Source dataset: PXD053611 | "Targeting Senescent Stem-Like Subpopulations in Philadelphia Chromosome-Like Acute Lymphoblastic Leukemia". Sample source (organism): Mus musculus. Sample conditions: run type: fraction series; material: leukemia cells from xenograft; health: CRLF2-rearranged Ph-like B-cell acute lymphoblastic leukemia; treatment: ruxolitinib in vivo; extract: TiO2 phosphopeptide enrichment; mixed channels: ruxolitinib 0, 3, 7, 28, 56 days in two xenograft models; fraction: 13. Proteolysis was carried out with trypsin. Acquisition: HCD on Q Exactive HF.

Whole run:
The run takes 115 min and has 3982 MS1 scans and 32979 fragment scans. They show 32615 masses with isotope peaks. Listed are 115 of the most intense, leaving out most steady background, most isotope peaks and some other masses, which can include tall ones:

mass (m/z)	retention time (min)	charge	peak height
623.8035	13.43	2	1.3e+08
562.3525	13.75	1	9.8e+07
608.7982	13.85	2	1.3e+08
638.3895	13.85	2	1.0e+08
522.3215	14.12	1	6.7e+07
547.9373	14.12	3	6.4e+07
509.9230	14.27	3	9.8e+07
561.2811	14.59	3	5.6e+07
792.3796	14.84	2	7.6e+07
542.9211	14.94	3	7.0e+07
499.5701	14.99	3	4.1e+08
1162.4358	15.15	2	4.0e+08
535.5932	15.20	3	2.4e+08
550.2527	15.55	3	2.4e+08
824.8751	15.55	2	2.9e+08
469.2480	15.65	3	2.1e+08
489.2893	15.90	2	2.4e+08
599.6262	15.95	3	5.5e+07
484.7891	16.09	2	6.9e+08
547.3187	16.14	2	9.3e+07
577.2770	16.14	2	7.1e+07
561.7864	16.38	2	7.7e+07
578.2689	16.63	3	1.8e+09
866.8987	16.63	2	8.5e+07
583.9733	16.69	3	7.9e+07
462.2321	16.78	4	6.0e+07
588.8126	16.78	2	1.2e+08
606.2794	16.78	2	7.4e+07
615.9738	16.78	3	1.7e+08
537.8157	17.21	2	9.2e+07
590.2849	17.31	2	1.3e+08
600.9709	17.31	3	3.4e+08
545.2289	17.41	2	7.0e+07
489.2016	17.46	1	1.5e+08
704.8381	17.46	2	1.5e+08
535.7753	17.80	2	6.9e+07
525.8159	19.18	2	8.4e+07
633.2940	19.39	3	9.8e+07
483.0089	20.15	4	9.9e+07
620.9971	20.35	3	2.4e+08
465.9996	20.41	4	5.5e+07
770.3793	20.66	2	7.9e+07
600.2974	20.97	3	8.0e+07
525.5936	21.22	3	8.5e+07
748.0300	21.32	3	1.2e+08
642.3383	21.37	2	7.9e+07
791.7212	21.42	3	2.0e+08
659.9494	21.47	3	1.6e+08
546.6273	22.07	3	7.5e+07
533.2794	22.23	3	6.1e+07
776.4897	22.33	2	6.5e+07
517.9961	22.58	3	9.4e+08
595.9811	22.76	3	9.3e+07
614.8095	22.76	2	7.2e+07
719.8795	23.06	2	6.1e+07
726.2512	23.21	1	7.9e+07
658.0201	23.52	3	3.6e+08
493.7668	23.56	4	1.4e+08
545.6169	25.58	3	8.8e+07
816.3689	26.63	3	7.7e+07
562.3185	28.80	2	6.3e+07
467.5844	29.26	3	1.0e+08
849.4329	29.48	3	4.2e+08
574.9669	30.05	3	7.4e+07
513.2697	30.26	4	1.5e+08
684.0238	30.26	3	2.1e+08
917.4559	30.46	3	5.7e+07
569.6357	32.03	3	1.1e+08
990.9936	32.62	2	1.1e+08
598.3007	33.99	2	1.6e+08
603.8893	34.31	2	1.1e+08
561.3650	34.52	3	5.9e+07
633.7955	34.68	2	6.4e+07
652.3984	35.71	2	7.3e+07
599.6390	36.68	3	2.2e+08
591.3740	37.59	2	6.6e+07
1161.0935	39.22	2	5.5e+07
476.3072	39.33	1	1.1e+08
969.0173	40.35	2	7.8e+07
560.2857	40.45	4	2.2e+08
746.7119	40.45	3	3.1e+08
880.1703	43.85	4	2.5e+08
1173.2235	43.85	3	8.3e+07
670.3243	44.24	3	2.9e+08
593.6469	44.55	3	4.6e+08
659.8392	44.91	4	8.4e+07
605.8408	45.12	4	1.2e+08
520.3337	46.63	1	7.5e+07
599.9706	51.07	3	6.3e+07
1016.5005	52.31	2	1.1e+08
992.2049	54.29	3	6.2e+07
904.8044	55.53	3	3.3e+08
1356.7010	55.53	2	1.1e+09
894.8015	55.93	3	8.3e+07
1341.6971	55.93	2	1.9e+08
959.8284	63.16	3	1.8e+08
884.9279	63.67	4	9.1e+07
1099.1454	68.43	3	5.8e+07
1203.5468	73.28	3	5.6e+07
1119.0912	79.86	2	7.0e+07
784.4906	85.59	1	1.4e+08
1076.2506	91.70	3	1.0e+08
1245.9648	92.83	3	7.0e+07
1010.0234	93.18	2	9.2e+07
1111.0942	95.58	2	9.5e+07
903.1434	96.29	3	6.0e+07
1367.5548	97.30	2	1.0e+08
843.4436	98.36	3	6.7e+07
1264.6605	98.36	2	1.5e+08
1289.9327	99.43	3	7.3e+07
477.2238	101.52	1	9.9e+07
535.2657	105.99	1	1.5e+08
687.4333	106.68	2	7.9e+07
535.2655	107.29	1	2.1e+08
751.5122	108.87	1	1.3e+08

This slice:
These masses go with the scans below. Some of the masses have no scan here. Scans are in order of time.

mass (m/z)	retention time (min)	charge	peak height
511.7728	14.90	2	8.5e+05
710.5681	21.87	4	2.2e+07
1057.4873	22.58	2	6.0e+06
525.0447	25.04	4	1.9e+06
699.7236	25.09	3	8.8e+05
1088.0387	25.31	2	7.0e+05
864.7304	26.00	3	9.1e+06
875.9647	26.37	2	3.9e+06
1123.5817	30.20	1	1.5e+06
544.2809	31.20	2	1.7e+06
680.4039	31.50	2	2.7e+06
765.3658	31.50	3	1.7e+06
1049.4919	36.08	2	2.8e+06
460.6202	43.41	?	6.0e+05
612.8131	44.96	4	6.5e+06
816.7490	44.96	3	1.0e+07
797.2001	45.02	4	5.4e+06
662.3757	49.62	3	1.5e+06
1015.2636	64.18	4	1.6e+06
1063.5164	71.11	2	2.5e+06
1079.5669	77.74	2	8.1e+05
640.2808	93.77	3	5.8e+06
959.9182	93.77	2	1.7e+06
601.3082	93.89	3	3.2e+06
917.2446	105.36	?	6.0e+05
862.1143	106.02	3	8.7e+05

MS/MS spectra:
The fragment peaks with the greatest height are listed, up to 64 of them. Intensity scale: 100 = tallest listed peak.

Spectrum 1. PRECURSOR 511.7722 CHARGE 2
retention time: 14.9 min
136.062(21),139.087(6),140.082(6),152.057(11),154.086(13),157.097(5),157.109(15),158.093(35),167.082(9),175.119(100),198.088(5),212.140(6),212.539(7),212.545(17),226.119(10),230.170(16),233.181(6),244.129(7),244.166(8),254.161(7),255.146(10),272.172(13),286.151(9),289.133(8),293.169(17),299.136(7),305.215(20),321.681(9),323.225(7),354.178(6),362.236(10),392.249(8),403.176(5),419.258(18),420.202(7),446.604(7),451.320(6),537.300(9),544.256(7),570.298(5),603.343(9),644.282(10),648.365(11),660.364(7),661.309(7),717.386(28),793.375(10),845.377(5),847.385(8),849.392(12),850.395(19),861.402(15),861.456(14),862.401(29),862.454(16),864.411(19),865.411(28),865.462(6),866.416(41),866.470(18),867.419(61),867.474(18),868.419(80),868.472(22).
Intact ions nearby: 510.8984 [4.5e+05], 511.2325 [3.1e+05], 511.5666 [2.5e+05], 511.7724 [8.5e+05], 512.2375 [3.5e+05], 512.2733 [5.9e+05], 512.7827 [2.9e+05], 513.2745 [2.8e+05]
Plausible peptides:
1. [TMTpro]-GGPSGGMR	high
Annotation:
y1 175.119
y4 420.202
y7 661.309
b1 362.236
b2 419.258
b4 603.343
b5 660.364
b6 717.386
y1-H2O 157.109
y1-NH3 158.093
y2-NH3 289.133
y4-NH3 403.176
y7-NH3 644.282
internal GPSG 299.136
intact tag 305.215

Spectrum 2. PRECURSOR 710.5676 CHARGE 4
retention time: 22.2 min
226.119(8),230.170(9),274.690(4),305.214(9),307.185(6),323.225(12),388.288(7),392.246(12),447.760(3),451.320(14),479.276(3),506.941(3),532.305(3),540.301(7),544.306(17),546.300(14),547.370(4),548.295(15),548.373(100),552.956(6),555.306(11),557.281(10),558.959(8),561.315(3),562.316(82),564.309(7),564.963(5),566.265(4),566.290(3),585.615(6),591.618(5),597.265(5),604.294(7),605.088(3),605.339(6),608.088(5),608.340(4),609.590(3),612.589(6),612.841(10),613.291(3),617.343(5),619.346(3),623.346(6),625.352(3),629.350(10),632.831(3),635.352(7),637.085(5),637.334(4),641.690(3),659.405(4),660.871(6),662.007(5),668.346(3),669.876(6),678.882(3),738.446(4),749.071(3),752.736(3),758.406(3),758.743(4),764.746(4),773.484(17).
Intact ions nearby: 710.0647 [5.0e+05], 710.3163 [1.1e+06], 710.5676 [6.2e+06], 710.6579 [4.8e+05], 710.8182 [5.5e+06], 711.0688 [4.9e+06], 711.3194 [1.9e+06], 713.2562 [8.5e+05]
Plausible peptides:
1. [TMTpro]-SST[Phospho]PPRQS[Phospho]PSRS[Phospho]SS[Phospho]PQPK[TMTpro]	very low
2. [TMTpro]-SST[Phospho]PPRQS[Phospho]PS[Phospho]RSSS[Phospho]PQPK[TMTpro]	very low
3. [TMTpro]-SST[Phospho]PPRQS[Phospho]PSRSS[Phospho]S[Phospho]PQPK[TMTpro]	very low
4. [TMTpro]-SST[Phospho]PPRQSPSRS[Phospho]S[Phospho]S[Phospho]PQPK[TMTpro]	very low
Annotation for the first candidate:
y1 451.320
y2 548.373
y2++ 274.690
y4 773.484
b1 392.246
b2 479.276
y3-NH3 659.405
b3-H3PO4 562.316
b8-H3PO4++ 604.294
internal PQ 226.119
intact tag 305.214

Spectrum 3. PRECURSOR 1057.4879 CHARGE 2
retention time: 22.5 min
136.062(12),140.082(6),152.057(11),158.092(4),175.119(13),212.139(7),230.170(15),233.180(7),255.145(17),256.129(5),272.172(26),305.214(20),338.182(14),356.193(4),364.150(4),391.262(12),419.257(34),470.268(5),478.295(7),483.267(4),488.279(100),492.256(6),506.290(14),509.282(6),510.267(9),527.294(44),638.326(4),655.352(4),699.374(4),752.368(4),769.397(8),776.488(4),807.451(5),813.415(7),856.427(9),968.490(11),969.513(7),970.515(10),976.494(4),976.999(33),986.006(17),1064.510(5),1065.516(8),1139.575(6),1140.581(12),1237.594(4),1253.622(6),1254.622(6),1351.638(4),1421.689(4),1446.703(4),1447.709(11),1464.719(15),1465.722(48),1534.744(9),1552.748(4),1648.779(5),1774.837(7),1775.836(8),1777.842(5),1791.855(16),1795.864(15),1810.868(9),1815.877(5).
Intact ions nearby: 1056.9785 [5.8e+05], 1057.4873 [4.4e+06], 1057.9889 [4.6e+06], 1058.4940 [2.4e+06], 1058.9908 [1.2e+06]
Plausible peptides:
1. [TMTpro]-NS[Phospho]PNNM[Oxidation]SLSNQPGTPR	fairly high
2. [TMTpro]-NSPNNM[Oxidation]S[Phospho]LSNQPGTPR	very low
Annotation for the first candidate:
y1 175.119
y2 272.172
y5 527.294
y6 655.352
y7 769.397
y8 856.427
y9 969.513
b1 419.257
y1-NH3 158.092
y2-NH3 255.145
y3-NH3 356.193
y5-H2O 509.282
y5-NH3 510.267
y6-NH3 638.326
y7-NH3 752.368
y11-CH4SO 1139.575
y12-CH4SO 1253.622
y14-CH4SO 1464.719
b2-H3PO4 488.279
b4-H3PO4 699.374
b5-H3PO4 813.415
a1 391.262
internal PGT 256.129
intact tag 305.214
y12-CH4SO iso1 1254.622

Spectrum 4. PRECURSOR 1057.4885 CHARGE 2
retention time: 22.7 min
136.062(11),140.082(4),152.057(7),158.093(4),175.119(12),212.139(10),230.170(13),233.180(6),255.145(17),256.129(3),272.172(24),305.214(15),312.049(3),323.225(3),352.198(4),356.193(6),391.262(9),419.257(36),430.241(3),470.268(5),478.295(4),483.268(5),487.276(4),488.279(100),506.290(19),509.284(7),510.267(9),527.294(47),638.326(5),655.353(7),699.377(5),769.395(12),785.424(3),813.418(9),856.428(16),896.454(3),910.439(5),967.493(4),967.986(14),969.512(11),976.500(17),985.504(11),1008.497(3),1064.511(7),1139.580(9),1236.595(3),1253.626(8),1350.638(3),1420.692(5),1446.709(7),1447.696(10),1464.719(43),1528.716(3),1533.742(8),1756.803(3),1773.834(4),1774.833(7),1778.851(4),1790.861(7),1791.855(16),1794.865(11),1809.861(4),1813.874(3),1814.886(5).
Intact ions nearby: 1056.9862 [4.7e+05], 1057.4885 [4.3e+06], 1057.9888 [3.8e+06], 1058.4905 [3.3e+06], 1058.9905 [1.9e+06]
Same precursor as scan 3 and at about the same time. Recurring here: that scan's b1, y1, y2, y5, y6, y7, y8 and y9.
Plausible peptides:
1. [TMTpro]-NS[Phospho]PNNM[Oxidation]SLSNQPGTPR	high
Annotation:
y1 175.119
y2 272.172
y4 430.241
y5 527.294
y6 655.353
y7 769.395
y8 856.428
y9 969.512
y14 1528.716
b1 419.257
y1-NH3 158.093
y2-NH3 255.145
y3-NH3 356.193
y5-H2O 509.284
y5-NH3 510.267
y6-NH3 638.326
y11-CH4SO 1139.580
y12-CH4SO 1253.626
y14-CH4SO 1464.719
b2-H3PO4 488.279
b4-H3PO4 699.377
b5-H3PO4 813.418
a1 391.262
parent-H3PO4++ 1008.497
internal PGT 256.129
intact tag 305.214

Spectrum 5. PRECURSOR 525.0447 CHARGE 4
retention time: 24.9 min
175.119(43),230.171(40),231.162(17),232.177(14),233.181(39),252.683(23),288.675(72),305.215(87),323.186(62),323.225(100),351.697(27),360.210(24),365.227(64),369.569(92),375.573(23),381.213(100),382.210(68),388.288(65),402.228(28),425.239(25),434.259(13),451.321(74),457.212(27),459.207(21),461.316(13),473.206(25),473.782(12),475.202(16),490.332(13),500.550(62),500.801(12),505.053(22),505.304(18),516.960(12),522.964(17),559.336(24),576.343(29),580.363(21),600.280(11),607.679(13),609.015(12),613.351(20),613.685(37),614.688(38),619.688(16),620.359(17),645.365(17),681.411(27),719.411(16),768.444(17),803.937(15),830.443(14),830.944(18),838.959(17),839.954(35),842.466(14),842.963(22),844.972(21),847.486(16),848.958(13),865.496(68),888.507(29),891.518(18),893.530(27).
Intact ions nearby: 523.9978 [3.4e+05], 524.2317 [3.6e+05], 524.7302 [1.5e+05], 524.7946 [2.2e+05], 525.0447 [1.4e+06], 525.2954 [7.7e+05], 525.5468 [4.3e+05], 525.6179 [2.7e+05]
Plausible peptides:
1. [TMTpro]-RDS[Phospho]GK[TMTpro]PSTEK[TMTpro]	high
Annotation:
y1 451.321
y2 580.363
y3 681.411
y4 768.444
y5 865.496
y8++++ 381.213
b1 461.316
b1++ 231.162
b2 576.343
b2++ 288.675
y5-H2O 847.486
b3-H3PO4 645.365
b3-H3PO4++ 323.186
b4-H3PO4++ 351.697
parent-H3PO4++++ 500.550
intact tag 305.215
parent-H3PO4++++ iso1 500.801

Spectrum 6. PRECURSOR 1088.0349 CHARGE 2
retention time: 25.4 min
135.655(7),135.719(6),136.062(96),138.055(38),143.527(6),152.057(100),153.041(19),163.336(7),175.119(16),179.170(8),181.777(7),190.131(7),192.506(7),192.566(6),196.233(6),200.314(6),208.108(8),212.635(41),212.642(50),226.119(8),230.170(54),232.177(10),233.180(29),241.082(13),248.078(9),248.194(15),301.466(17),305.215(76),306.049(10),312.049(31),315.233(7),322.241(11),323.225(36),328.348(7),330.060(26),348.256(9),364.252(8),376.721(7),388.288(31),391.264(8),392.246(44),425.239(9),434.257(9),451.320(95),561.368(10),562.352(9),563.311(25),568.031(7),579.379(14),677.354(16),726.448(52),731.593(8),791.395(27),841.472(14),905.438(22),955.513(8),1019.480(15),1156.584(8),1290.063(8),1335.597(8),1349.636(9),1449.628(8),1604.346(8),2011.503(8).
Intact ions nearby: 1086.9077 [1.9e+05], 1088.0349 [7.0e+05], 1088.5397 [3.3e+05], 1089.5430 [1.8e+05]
Plausible peptides: no confident match

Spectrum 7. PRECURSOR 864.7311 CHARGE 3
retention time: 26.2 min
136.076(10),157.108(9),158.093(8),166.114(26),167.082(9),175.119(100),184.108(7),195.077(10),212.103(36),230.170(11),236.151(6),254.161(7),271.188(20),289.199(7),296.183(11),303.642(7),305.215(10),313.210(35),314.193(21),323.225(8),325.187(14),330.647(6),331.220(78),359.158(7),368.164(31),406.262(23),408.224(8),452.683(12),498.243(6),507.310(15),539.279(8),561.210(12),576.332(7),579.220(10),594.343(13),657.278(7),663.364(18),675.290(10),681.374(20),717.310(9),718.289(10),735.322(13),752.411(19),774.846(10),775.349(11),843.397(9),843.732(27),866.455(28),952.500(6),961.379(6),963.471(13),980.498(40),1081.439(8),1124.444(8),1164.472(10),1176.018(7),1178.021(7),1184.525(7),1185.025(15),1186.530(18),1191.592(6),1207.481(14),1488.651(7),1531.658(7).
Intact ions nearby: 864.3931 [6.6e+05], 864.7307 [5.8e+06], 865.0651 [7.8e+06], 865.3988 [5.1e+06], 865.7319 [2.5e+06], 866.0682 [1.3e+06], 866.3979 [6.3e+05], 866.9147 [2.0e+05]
Plausible peptides:
1. [TMTpro]-TTSSANNPNLM[Oxidation]YQDEC[Carbamidomethyl]DRR	high
Annotation:
y1 175.119
y2 331.220
y2++ 166.114
y4++ 303.642
y5 735.322
y5++ 368.164
b1 406.262
b2 507.310
b3 594.343
b4 681.374
b5 752.411
b6 866.455
b7 980.498
b9 1191.592
y1-H2O 157.108
y1-NH3 158.093
y2-H2O 313.210
y2-NH3 314.193
y5-H2O 717.310
y5-NH3 718.289
y5-H2O++ 359.158
y7-NH3 961.379
y8-NH3 1124.444
b3-H2O 576.332
b4-H2O 663.364
b7-NH3 963.471
a7 952.500
parent-CH4SO+++ 843.397
internal NP-CO 184.108
internal NP 212.103
internal PNL 325.187
internal EC[Carbamidomethyl]DR 561.210
imm. Y 136.076
intact tag 305.215
parent-CH4SO+++ iso1 843.732

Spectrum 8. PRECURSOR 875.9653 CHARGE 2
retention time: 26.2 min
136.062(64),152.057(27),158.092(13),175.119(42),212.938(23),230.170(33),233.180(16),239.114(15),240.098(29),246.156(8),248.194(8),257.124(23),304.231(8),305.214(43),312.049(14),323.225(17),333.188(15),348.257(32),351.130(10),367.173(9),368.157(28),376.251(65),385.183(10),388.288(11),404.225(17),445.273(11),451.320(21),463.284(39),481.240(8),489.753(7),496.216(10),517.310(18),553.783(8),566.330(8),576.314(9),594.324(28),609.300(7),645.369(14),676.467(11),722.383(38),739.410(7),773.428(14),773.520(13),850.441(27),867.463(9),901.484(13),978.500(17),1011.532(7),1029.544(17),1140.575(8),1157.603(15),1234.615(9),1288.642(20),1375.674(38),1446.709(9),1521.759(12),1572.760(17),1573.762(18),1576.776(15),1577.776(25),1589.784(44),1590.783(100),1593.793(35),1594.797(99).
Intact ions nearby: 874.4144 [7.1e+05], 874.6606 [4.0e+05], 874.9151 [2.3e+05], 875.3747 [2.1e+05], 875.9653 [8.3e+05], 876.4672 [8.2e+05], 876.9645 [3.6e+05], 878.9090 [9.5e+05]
Plausible peptides:
1. [TMTpro]-ASMQQQQQLASAR	high
Annotation:
y1 175.119
y2 246.156
y3 333.188
y4 404.225
y5 517.310
y6 645.369
y7 773.428
y8 901.484
y9 1029.544
y10 1157.603
y11 1288.642
y12 1375.674
b1 376.251
b2 463.284
b3 594.324
b4 722.383
b5 850.441
b6 978.500
b8 1234.615
y1-NH3 158.092
y9-H2O 1011.532
y10-NH3 1140.575
b2-H2O 445.273
b3-H2O 576.314
a1 348.257
a3 566.330
internal QQ 257.124
internal QQQ 385.183
intact tag 305.214

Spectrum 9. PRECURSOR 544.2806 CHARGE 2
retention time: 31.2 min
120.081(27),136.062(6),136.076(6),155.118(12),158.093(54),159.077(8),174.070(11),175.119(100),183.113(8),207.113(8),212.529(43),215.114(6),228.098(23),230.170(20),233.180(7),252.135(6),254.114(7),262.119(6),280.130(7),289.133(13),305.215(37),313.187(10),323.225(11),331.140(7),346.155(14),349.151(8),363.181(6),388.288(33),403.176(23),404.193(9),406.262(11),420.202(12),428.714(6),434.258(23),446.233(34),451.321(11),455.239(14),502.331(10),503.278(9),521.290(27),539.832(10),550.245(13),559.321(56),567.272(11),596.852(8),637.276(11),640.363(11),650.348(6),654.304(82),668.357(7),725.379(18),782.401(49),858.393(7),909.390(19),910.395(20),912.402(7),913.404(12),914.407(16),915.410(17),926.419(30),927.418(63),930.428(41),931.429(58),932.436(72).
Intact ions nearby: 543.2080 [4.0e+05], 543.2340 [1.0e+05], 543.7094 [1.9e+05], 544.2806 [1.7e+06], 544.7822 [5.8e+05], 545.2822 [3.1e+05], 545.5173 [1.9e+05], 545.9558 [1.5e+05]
Plausible peptides:
1. [TMTpro]-ESFGGMR	high
Annotation:
y1 175.119
y3 363.181
y4 420.202
y5 567.272
y6 654.304
b1 434.258
b2 521.290
b3 668.357
b4 725.379
b5 782.401
y1-NH3 158.093
y2-NH3 289.133
y3-NH3 346.155
y4-NH3 403.176
y5-NH3 550.245
y6-NH3 637.276
b2-H2O 503.278
b3-H2O 650.348
a1 406.262
a3 640.363
internal FGG 262.119
internal SFGG 349.151
imm. F 120.081
intact tag 305.215

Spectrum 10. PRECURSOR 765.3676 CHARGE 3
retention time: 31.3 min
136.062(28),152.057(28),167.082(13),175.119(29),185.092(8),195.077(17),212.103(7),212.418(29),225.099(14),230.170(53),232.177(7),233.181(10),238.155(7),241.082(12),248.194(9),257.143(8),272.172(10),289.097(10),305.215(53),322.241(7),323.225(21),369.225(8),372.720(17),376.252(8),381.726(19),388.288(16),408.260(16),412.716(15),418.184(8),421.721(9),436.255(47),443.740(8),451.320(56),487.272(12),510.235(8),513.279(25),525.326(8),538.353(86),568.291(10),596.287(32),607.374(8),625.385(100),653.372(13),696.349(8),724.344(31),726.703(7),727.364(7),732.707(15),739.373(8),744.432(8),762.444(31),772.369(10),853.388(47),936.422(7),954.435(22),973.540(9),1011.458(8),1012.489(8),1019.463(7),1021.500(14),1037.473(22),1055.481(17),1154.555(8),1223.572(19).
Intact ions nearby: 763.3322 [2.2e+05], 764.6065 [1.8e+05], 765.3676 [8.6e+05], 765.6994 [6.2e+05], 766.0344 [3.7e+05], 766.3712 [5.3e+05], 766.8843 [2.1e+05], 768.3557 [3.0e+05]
Plausible peptides:
1. [TMTpro]-MC[Carbamidomethyl]QETTVS[Phospho]PNHSSK[TMTpro]	high
Annotation:
y1 451.320
y2 538.353
y3 625.385
y4 762.444
y4++ 381.726
y6 973.540
y6++ 487.272
b1 436.255
b2 596.287
b3 724.344
b4 853.388
b5 954.435
b6 1055.481
b7 1154.555
y3-H2O 607.374
y4-H2O 744.432
y4-H2O++ 372.720
b5-H2O 936.422
b6-H2O 1037.473
b8-H3PO4 1223.572
a1 408.260
a2 568.291
a3 696.349
parent-H3PO4+++ 732.707
internal PN 212.103
internal HS 225.099
internal C[Carbamidomethyl]Q 289.097
intact tag 305.215

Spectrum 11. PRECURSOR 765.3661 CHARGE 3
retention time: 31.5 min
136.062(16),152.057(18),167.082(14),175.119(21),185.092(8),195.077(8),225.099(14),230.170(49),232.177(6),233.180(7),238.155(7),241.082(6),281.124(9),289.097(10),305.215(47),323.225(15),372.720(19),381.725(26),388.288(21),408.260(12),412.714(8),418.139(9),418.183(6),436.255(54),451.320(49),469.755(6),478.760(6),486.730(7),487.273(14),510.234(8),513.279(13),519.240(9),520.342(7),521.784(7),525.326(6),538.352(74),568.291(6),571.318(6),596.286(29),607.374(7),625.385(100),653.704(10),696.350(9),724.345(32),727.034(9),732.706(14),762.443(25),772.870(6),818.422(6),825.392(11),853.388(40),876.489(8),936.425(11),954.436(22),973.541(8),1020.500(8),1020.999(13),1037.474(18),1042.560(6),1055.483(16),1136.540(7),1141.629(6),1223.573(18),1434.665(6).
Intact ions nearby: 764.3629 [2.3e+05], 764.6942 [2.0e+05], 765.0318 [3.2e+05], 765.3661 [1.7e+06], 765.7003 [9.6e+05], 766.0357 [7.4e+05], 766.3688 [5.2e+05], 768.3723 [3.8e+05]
Same precursor as scan 10 and at about the same time. The peaks in common include that scan's b6, y1, y2, y3, y4, y4++, y6 and y6++.
Plausible peptides:
1. [TMTpro]-MC[Carbamidomethyl]QETTVS[Phospho]PNHSSK[TMTpro]	high
Annotation:
y1 451.320
y2 538.352
y3 625.385
y4 762.443
y4++ 381.725
y5 876.489
y6 973.541
y6++ 487.273
b1 436.255
b2 596.286
b3 724.345
b4 853.388
b5 954.436
b6 1055.483
y2-H2O 520.342
y3-H2O 607.374
y4-H2O++ 372.720
y6-NH3++ 478.760
y7-H3PO4 1042.560
y7-H3PO4++ 521.784
y8-H3PO4 1141.629
y8-H3PO4++ 571.318
b5-H2O 936.425
b6-H2O 1037.474
b7-H2O 1136.540
b8-H3PO4 1223.573
b10-H3PO4 1434.665
a1 408.260
a2 568.291
a3 696.350
a4 825.392
parent-H3PO4+++ 732.706
internal HS 225.099
internal C[Carbamidomethyl]Q 289.097
internal C[Carbamidomethyl]QE 418.139
intact tag 305.215

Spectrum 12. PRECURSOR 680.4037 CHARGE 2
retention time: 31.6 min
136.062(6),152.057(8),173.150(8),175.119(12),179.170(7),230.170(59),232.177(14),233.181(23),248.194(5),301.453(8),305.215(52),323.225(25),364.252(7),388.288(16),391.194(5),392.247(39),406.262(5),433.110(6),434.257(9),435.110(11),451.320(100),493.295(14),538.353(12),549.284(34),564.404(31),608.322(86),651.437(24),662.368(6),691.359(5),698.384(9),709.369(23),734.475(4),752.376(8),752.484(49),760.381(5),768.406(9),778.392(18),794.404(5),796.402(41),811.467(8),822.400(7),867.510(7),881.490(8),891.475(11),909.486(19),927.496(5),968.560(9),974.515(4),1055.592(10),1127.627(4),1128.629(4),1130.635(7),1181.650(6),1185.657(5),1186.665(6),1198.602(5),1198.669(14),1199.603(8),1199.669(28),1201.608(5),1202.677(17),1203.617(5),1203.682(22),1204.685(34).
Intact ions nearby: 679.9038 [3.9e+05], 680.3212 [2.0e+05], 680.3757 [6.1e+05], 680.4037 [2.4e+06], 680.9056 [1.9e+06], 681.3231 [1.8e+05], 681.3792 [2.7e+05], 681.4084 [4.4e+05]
Plausible peptides:
1. [TMTpro]-STDTSLK[TMTpro]	high
Annotation:
y1 451.320
y2 564.404
y3 651.437
y4 752.484
y5 867.510
y5++ 434.257
y6 968.560
b1 392.247
b2 493.295
b3 608.322
b4 709.369
b5 796.402
b6 909.486
y4-H2O 734.475
b4-H2O 691.359
b5-H2O 778.392
b6-H2O 891.475
a1 364.252
a5 768.406
a6 881.490
intact tag 305.215

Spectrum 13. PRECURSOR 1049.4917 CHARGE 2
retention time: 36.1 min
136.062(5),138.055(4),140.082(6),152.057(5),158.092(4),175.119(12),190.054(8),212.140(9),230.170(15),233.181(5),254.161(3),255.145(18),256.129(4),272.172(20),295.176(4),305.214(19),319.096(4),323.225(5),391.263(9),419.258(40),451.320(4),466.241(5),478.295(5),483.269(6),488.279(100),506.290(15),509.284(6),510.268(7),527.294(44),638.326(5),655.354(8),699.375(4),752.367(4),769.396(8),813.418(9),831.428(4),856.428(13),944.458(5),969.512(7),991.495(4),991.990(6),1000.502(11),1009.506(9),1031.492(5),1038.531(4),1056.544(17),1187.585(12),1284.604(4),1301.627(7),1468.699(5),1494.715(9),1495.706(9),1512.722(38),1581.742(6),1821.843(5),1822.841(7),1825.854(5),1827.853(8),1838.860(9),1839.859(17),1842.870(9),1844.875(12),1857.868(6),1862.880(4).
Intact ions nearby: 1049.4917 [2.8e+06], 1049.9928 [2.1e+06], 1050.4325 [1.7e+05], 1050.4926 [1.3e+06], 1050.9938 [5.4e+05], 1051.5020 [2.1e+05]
Compared with scan 3, the neutral mass is about 15.99 Da lighter. The peaks in common include that scan's b1, y1, y2, y5, y6, y7, y8 and y9.
Plausible peptides:
1. [TMTpro]-NS[Phospho]PNNMSLSNQPGTPR	high
Annotation:
y1 175.119
y2 272.172
y5 527.294
y6 655.354
y7 769.396
y8 856.428
y9 969.512
y10 1056.544
y11 1187.585
y12 1301.627
y14 1512.722
b1 419.258
y1-NH3 158.092
y2-H2O 254.161
y2-NH3 255.145
y5-H2O 509.284
y5-NH3 510.268
y6-NH3 638.326
y7-NH3 752.367
y10-H2O 1038.531
y12-NH3 1284.604
y14-H2O 1494.715
y14-NH3 1495.706
y15-H3PO4 1581.742
b2-H3PO4 488.279
b4-H3PO4 699.375
b5-H3PO4 813.418
b6-H3PO4 944.458
b7-H3PO4 1031.492
a1 391.263
parent-H3PO4++ 1000.502
internal PGT 256.129
intact tag 305.214

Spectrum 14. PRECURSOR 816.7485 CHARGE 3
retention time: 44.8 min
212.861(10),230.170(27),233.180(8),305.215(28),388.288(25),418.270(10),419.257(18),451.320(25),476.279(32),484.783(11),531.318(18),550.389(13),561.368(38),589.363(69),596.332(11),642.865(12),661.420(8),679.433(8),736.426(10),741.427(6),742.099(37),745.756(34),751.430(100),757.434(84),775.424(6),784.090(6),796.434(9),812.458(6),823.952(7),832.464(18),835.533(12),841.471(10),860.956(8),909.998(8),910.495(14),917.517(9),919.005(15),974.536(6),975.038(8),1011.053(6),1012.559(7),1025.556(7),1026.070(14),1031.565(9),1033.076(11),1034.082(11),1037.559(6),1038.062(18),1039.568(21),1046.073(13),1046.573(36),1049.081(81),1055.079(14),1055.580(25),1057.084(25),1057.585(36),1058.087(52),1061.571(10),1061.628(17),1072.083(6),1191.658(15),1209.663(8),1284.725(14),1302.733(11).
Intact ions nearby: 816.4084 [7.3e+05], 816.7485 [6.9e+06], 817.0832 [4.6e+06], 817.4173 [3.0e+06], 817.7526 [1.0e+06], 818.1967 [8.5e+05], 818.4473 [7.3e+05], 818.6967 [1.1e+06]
Plausible peptides:
1. [TMTpro]-NGLPGS[Phospho]RPGS[Phospho]PEREVK[TMTpro]	high
Annotation:
y1 451.320
y2 550.389
y3 679.433
y4 835.533
y4++ 418.270
y6 1061.628
y6++ 531.318
b1 419.257
b2 476.279
b3 589.363
y3-H2O 661.420
y9-H3PO4 1284.725
y9-H3PO4++ 642.865
b6-H3PO4 812.458
b7-H3PO4++ 484.783
a3 561.368
parent-H3PO4+++ 784.090
intact tag 305.215

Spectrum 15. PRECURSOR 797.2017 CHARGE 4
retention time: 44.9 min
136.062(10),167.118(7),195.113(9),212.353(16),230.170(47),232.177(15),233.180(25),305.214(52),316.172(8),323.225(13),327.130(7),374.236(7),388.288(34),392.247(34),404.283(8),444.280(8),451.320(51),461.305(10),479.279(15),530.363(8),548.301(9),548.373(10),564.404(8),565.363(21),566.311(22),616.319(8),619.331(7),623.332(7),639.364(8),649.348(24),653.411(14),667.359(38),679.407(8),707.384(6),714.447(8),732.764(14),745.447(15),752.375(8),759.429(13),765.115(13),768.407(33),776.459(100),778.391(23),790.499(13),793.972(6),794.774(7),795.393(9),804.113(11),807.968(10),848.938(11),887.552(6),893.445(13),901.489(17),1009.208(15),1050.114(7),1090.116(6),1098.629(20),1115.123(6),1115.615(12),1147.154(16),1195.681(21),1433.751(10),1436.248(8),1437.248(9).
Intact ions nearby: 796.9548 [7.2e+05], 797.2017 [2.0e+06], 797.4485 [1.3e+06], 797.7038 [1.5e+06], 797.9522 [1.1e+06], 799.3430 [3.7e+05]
Plausible peptides:
1. [TMTpro]-SSSTEPPPPVRQEP[Oxidation]APK[TMTpro]PNNK[TMTpro]	medium
Annotation:
y1 451.320
y2 565.363
y3 679.407
y4 776.459
y6++ 653.411
y8++ 745.447
y13++ 1050.114
y14+++ 732.764
y15+++ 765.115
b1 392.247
b2 479.279
b3 566.311
b4 667.359
b6 893.445
b13++ 848.938
b17+++ 804.113
y4-NH3 759.429
b3-H2O 548.301
b4-H2O 649.348
b5-H2O 778.391
a4 639.364
internal PP-CO 167.118
internal PP 195.113
internal PK[TMTpro] 530.363
internal PPVRQE 707.384
internal P[Oxidation]APK[TMTpro] 714.447
intact tag 305.214

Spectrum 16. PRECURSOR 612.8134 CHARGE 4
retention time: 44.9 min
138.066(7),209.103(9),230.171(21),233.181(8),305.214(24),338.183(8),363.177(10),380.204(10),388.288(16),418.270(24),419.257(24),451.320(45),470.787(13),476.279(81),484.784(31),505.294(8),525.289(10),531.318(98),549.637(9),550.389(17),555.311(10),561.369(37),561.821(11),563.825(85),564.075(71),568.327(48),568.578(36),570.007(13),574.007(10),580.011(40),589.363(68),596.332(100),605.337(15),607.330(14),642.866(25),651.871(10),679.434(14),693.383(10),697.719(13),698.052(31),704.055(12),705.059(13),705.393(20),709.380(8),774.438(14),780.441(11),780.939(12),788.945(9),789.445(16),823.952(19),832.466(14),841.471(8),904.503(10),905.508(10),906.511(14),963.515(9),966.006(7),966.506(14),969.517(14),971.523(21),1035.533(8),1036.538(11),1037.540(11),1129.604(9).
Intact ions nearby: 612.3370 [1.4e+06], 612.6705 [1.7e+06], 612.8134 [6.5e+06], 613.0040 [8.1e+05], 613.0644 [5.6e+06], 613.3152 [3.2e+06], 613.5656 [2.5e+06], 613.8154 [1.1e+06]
The same neutral mass as scan 14, in a different charge state and at about the same time. Shared peaks include that scan's b1, b2, b3, y1, y2, y3, y4++ and y6++.
Plausible peptides:
1. [TMTpro]-NGLPGS[Phospho]RPGS[Phospho]PEREVK[TMTpro]	high
Annotation:
y1 451.320
y2 550.389
y3 679.434
y4++ 418.270
y6++ 531.318
b1 419.257
b2 476.279
b3 589.363
y9-H3PO4++ 642.866
y15-H3PO4++ 966.506
b7-H3PO4++ 484.784
b9-H3PO4++ 561.821
a3 561.369
intact tag 305.214

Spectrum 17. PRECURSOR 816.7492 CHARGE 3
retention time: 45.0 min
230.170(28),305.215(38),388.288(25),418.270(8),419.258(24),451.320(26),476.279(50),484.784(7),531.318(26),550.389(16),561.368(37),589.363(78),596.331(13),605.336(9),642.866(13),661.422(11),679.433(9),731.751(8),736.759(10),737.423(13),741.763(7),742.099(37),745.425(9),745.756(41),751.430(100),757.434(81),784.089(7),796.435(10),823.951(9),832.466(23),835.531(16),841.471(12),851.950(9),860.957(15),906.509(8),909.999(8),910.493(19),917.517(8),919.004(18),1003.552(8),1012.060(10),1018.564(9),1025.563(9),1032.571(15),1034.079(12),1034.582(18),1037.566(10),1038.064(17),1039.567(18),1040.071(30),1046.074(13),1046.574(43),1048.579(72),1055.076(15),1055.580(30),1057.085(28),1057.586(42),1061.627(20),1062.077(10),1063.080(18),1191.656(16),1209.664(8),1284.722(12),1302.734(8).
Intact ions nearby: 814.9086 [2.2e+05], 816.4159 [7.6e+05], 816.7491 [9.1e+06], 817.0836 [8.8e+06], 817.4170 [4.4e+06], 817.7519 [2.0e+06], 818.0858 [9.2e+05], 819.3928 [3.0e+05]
Same neutral mass as scan 16, in a different charge state and at about the same time. Shared peaks include scan 16's b1, b2, b3, y1, y2, y3, y4++ and y6++.
Plausible peptides:
1. [TMTpro]-NGLPGS[Phospho]RPGS[Phospho]PEREVK[TMTpro]	high
Annotation:
y1 451.320
y2 550.389
y3 679.433
y4 835.531
y4++ 418.270
y6 1061.627
y6++ 531.318
b1 419.258
b2 476.279
b3 589.363
y3-H2O 661.422
y9-H3PO4 1284.722
y9-H3PO4++ 642.866
b7-H3PO4++ 484.784
a3 561.368
parent-H3PO4+++ 784.089
intact tag 305.215

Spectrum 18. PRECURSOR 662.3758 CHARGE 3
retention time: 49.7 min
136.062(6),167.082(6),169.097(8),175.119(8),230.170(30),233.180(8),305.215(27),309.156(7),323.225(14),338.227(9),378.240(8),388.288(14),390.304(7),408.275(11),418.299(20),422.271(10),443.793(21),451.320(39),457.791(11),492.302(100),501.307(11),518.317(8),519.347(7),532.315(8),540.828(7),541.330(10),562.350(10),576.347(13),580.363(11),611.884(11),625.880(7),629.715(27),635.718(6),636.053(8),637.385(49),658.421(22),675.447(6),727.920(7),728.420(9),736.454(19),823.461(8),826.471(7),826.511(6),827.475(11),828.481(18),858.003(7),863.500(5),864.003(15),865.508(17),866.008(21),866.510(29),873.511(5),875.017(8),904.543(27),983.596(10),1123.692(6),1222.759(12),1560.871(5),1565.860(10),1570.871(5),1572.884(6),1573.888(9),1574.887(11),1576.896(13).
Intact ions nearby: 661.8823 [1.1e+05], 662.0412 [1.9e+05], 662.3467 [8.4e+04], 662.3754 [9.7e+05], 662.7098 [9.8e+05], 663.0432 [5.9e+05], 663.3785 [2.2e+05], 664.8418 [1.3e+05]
Plausible peptides:
1. [TMTpro]-LTRPAAS[Phospho]PAVGEK[TMTpro]	high
Annotation:
y1 451.320
y2 580.363
y3 637.385
y4 736.454
y6 904.543
b1 418.299
b2 519.347
b3 675.447
b3++ 338.227
b5++ 422.271
b6++ 457.791
y2-H2O 562.350
b3-NH3 658.421
b4-NH3++ 378.240
b5-NH3 826.511
b7-H3PO4 983.596
b7-H3PO4++ 492.302
b8-H3PO4++ 540.828
b9-H3PO4++ 576.347
b10-H3PO4++ 625.880
a1 390.304
parent-H3PO4+++ 629.715
internal PA 169.097
intact tag 305.215

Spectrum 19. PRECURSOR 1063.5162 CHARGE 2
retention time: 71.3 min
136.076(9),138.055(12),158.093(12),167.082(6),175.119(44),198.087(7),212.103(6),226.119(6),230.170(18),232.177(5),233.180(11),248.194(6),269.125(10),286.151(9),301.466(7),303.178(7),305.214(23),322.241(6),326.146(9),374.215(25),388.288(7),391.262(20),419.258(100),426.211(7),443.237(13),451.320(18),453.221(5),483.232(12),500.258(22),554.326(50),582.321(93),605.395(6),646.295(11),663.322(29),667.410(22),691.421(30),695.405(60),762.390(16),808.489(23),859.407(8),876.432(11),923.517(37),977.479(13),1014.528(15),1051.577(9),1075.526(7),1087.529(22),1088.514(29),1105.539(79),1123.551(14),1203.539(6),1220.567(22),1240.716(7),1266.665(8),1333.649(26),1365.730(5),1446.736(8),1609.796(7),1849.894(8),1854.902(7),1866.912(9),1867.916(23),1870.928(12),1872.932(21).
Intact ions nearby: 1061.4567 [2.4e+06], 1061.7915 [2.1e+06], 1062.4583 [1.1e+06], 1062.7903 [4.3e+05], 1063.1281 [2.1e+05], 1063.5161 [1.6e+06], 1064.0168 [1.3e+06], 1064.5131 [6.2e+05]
Plausible peptides:
1. [TMTpro]-NYILDQTNVYGS[Phospho]AQR	high
Annotation:
y1 175.119
y2 303.178
y3 374.215
b1 419.258
b2 582.321
b3 695.405
b4 808.489
b5 923.517
b6 1051.577
b8 1266.665
b9 1365.730
y1-NH3 158.093
y2-NH3 286.151
y4-H3PO4 443.237
y5-H3PO4 500.258
y6-H3PO4 663.322
y7-H3PO4 762.390
y8-H3PO4 876.432
y9-H3PO4 977.479
y10-H3PO4 1105.539
y11-H3PO4 1220.567
y12-H3PO4 1333.649
y13-H3PO4 1446.736
y14-H3PO4 1609.796
a1 391.262
a2 554.326
a3 667.410
parent-H3PO4++ 1014.528
imm. Y 136.076
intact tag 305.214

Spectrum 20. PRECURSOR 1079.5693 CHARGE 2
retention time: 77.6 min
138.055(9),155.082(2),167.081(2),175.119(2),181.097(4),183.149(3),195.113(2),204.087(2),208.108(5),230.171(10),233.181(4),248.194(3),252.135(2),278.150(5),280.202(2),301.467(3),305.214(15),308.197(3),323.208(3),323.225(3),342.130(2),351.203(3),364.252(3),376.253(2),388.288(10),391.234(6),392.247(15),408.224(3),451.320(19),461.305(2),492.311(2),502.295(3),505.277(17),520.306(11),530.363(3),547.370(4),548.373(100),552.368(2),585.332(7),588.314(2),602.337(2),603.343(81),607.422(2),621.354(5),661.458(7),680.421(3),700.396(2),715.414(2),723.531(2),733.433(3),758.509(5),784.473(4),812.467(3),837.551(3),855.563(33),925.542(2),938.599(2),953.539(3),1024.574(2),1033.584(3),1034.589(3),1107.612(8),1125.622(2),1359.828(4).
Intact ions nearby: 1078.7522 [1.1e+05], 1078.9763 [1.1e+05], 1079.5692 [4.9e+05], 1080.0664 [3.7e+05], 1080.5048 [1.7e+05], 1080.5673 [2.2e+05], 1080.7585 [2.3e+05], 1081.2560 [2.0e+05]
Plausible peptides:
1. [TMTpro]-SQT[Phospho]PPGVAT[Phospho]PPIPK[TMTpro]	high
Annotation:
y1 451.320
y2 548.373
y3 661.458
y4 758.509
y5 855.563
y7 1107.612
b1 392.247
b2 520.306
y2-H2O 530.363
y6-H3PO4 938.599
y11-H3PO4 1359.828
y11-H3PO4++ 680.421
b2-H2O 502.295
b3-H3PO4 603.343
b4-H3PO4 700.396
b7-H3PO4 953.539
b8-H3PO4 1024.574
a1 364.252
a2 492.311
internal PG 155.082
internal PP 195.113
internal PPG 252.135
internal PPI 308.197
internal PPGV 351.203
intact tag 305.214

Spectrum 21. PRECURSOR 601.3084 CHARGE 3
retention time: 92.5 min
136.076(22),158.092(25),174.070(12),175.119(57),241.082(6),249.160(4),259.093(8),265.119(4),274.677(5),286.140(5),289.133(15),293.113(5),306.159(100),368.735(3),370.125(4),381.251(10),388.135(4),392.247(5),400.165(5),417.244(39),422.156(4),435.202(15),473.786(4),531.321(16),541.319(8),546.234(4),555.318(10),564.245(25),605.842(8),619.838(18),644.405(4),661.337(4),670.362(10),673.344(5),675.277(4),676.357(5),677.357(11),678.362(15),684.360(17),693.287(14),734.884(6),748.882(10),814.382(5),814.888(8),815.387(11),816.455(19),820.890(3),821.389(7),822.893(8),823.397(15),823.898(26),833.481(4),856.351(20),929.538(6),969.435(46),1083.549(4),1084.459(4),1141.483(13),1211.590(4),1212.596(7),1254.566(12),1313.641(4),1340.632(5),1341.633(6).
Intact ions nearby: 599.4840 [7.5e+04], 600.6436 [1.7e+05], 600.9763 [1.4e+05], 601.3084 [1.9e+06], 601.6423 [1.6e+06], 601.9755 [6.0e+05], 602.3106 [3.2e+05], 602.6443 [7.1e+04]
Plausible peptides:
1. [TMTpro]-SRLGDLYEEEMR	high
Annotation:
y1 175.119
y2 306.159
y3 435.202
y4 564.245
y5 693.287
y6 856.351
y7 969.435
y8 1084.459
y9 1141.483
y10 1254.566
b1 392.247
b2++ 274.677
b5 833.481
b5++ 417.244
b6++ 473.786
b7++ 555.318
b8++ 619.838
b9++ 684.360
b10++ 748.882
y1-NH3 158.092
y2-NH3 289.133
y4-H2O 546.234
y5-H2O 675.277
b2-NH3 531.321
b3-NH3 644.405
b5-NH3 816.455
b6-NH3 929.538
internal EE-H2O 241.082
internal EE 259.093
internal YE-CO 265.119
internal LGD 286.140
internal YE 293.113
internal EEE-H2O 370.125
internal EEE 388.135
internal YEE 422.156
imm. Y 136.076

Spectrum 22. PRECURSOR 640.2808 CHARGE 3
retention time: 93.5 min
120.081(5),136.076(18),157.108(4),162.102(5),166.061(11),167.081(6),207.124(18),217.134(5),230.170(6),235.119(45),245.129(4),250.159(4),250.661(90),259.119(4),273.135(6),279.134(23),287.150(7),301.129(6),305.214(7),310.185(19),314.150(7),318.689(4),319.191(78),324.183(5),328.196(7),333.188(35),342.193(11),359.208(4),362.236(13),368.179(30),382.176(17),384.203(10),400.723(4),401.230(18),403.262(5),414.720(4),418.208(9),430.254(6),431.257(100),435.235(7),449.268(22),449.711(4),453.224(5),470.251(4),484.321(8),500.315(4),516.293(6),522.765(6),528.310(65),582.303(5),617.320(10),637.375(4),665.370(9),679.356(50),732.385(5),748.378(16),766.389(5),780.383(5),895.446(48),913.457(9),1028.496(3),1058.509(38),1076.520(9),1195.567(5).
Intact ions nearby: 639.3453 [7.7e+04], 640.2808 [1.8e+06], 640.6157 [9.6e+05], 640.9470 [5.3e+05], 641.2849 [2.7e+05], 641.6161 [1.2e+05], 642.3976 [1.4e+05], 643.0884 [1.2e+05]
Plausible peptides:
1. [TMTpro]-GS[Phospho]PHYFS[Phospho]PFRPY	high
Annotation:
y2 279.134
y3 435.235
y4 582.303
y5 679.356
b1 362.236
b4++ 382.176
y3-NH3 418.208
y6-H3PO4 748.378
y7-H3PO4 895.446
y8-H3PO4 1058.509
y9-H3PO4 1195.567
b2-H3PO4 431.257
b3-H3PO4 528.310
b4-H3PO4 665.370
b4-H3PO4++ 333.188
b5-H3PO4++ 414.720
internal PH-CO 207.124
internal PF-CO 217.134
internal PH 235.119
internal PF 245.129
internal HY-CO 273.135
internal HY 301.129
internal PFR 401.230
imm. F 120.081
imm. Y 136.076
intact tag 305.214

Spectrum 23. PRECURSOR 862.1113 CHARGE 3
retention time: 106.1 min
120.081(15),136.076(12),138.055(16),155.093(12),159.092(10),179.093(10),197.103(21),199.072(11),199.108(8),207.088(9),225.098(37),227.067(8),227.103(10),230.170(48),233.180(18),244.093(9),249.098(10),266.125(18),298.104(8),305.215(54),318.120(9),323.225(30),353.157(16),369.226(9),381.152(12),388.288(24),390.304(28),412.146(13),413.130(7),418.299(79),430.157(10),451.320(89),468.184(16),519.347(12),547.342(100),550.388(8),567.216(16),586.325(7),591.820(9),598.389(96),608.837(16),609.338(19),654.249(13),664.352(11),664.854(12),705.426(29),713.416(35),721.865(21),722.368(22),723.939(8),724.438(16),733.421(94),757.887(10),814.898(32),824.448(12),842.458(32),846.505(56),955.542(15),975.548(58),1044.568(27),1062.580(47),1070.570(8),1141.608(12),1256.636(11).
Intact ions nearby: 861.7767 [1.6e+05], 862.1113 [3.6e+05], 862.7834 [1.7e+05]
Plausible peptides:
1. [TMTpro]-IEWLESHQDADIEDFK[TMTpro] with an M+1 precursor	fairly high
Annotation:
y1 451.320
y2 598.389
y3 713.416
y4 842.458
y5 955.542
y6 1070.570
y7 1141.608
y8 1256.636
b1 418.299
b2 547.342
b3 733.421
b4 846.505
b5 975.548
b6 1062.580
b8++ 664.352
b9++ 721.865
b11++ 814.898
y4-H2O 824.448
b6-H2O 1044.568
a1 390.304
a2 519.347
a3 705.426
internal SH-CO 197.103
internal SH-H2O 207.088
internal SH 225.098
internal QD 244.093
internal HQ 266.125
internal SHQ 353.157
internal HQD 381.152
internal QDAD 430.157
internal SHQD 468.184
imm. F 120.081
imm. W 159.092
intact tag 305.215
b8++ iso1 664.854
b9++ iso1 722.368

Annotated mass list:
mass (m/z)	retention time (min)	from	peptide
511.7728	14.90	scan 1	[TMTpro]-GGPSGGMR
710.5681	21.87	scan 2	[TMTpro]-SST[Phospho]PPRQS[Phospho]PSRS[Phospho]SS[Phospho]PQPK[TMTpro] (only a guess)
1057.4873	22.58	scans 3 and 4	[TMTpro]-NS[Phospho]PNNM[Oxidation]SLSNQPGTPR
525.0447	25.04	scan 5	[TMTpro]-RDS[Phospho]GK[TMTpro]PSTEK[TMTpro]
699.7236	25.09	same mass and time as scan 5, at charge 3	[TMTpro]-RDS[Phospho]GK[TMTpro]PSTEK[TMTpro]
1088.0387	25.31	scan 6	unlabelled
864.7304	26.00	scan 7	[TMTpro]-TTSSANNPNLM[Oxidation]YQDEC[Carbamidomethyl]DRR
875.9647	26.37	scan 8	[TMTpro]-ASMQQQQQLASAR
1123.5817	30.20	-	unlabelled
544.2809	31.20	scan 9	[TMTpro]-ESFGGMR
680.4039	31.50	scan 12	[TMTpro]-STDTSLK[TMTpro]
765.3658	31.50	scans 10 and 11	[TMTpro]-MC[Carbamidomethyl]QETTVS[Phospho]PNHSSK[TMTpro]
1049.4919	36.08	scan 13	[TMTpro]-NS[Phospho]PNNMSLSNQPGTPR
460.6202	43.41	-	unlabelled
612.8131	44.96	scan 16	[TMTpro]-NGLPGS[Phospho]RPGS[Phospho]PEREVK[TMTpro]
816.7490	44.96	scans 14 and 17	[TMTpro]-NGLPGS[Phospho]RPGS[Phospho]PEREVK[TMTpro]
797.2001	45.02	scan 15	[TMTpro]-SSSTEPPPPVRQEP[Oxidation]APK[TMTpro]PNNK[TMTpro] (uncertain)
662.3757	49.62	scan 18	[TMTpro]-LTRPAAS[Phospho]PAVGEK[TMTpro]
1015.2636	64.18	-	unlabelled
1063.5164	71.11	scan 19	[TMTpro]-NYILDQTNVYGS[Phospho]AQR
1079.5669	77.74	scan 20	[TMTpro]-SQT[Phospho]PPGVAT[Phospho]PPIPK[TMTpro]
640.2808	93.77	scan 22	[TMTpro]-GS[Phospho]PHYFS[Phospho]PFRPY
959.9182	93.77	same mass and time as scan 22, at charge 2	[TMTpro]-GS[Phospho]PHYFS[Phospho]PFRPY
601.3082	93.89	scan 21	[TMTpro]-SRLGDLYEEEMR
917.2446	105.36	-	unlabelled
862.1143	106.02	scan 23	[TMTpro]-IEWLESHQDADIEDFK[TMTpro] with an M+1 precursor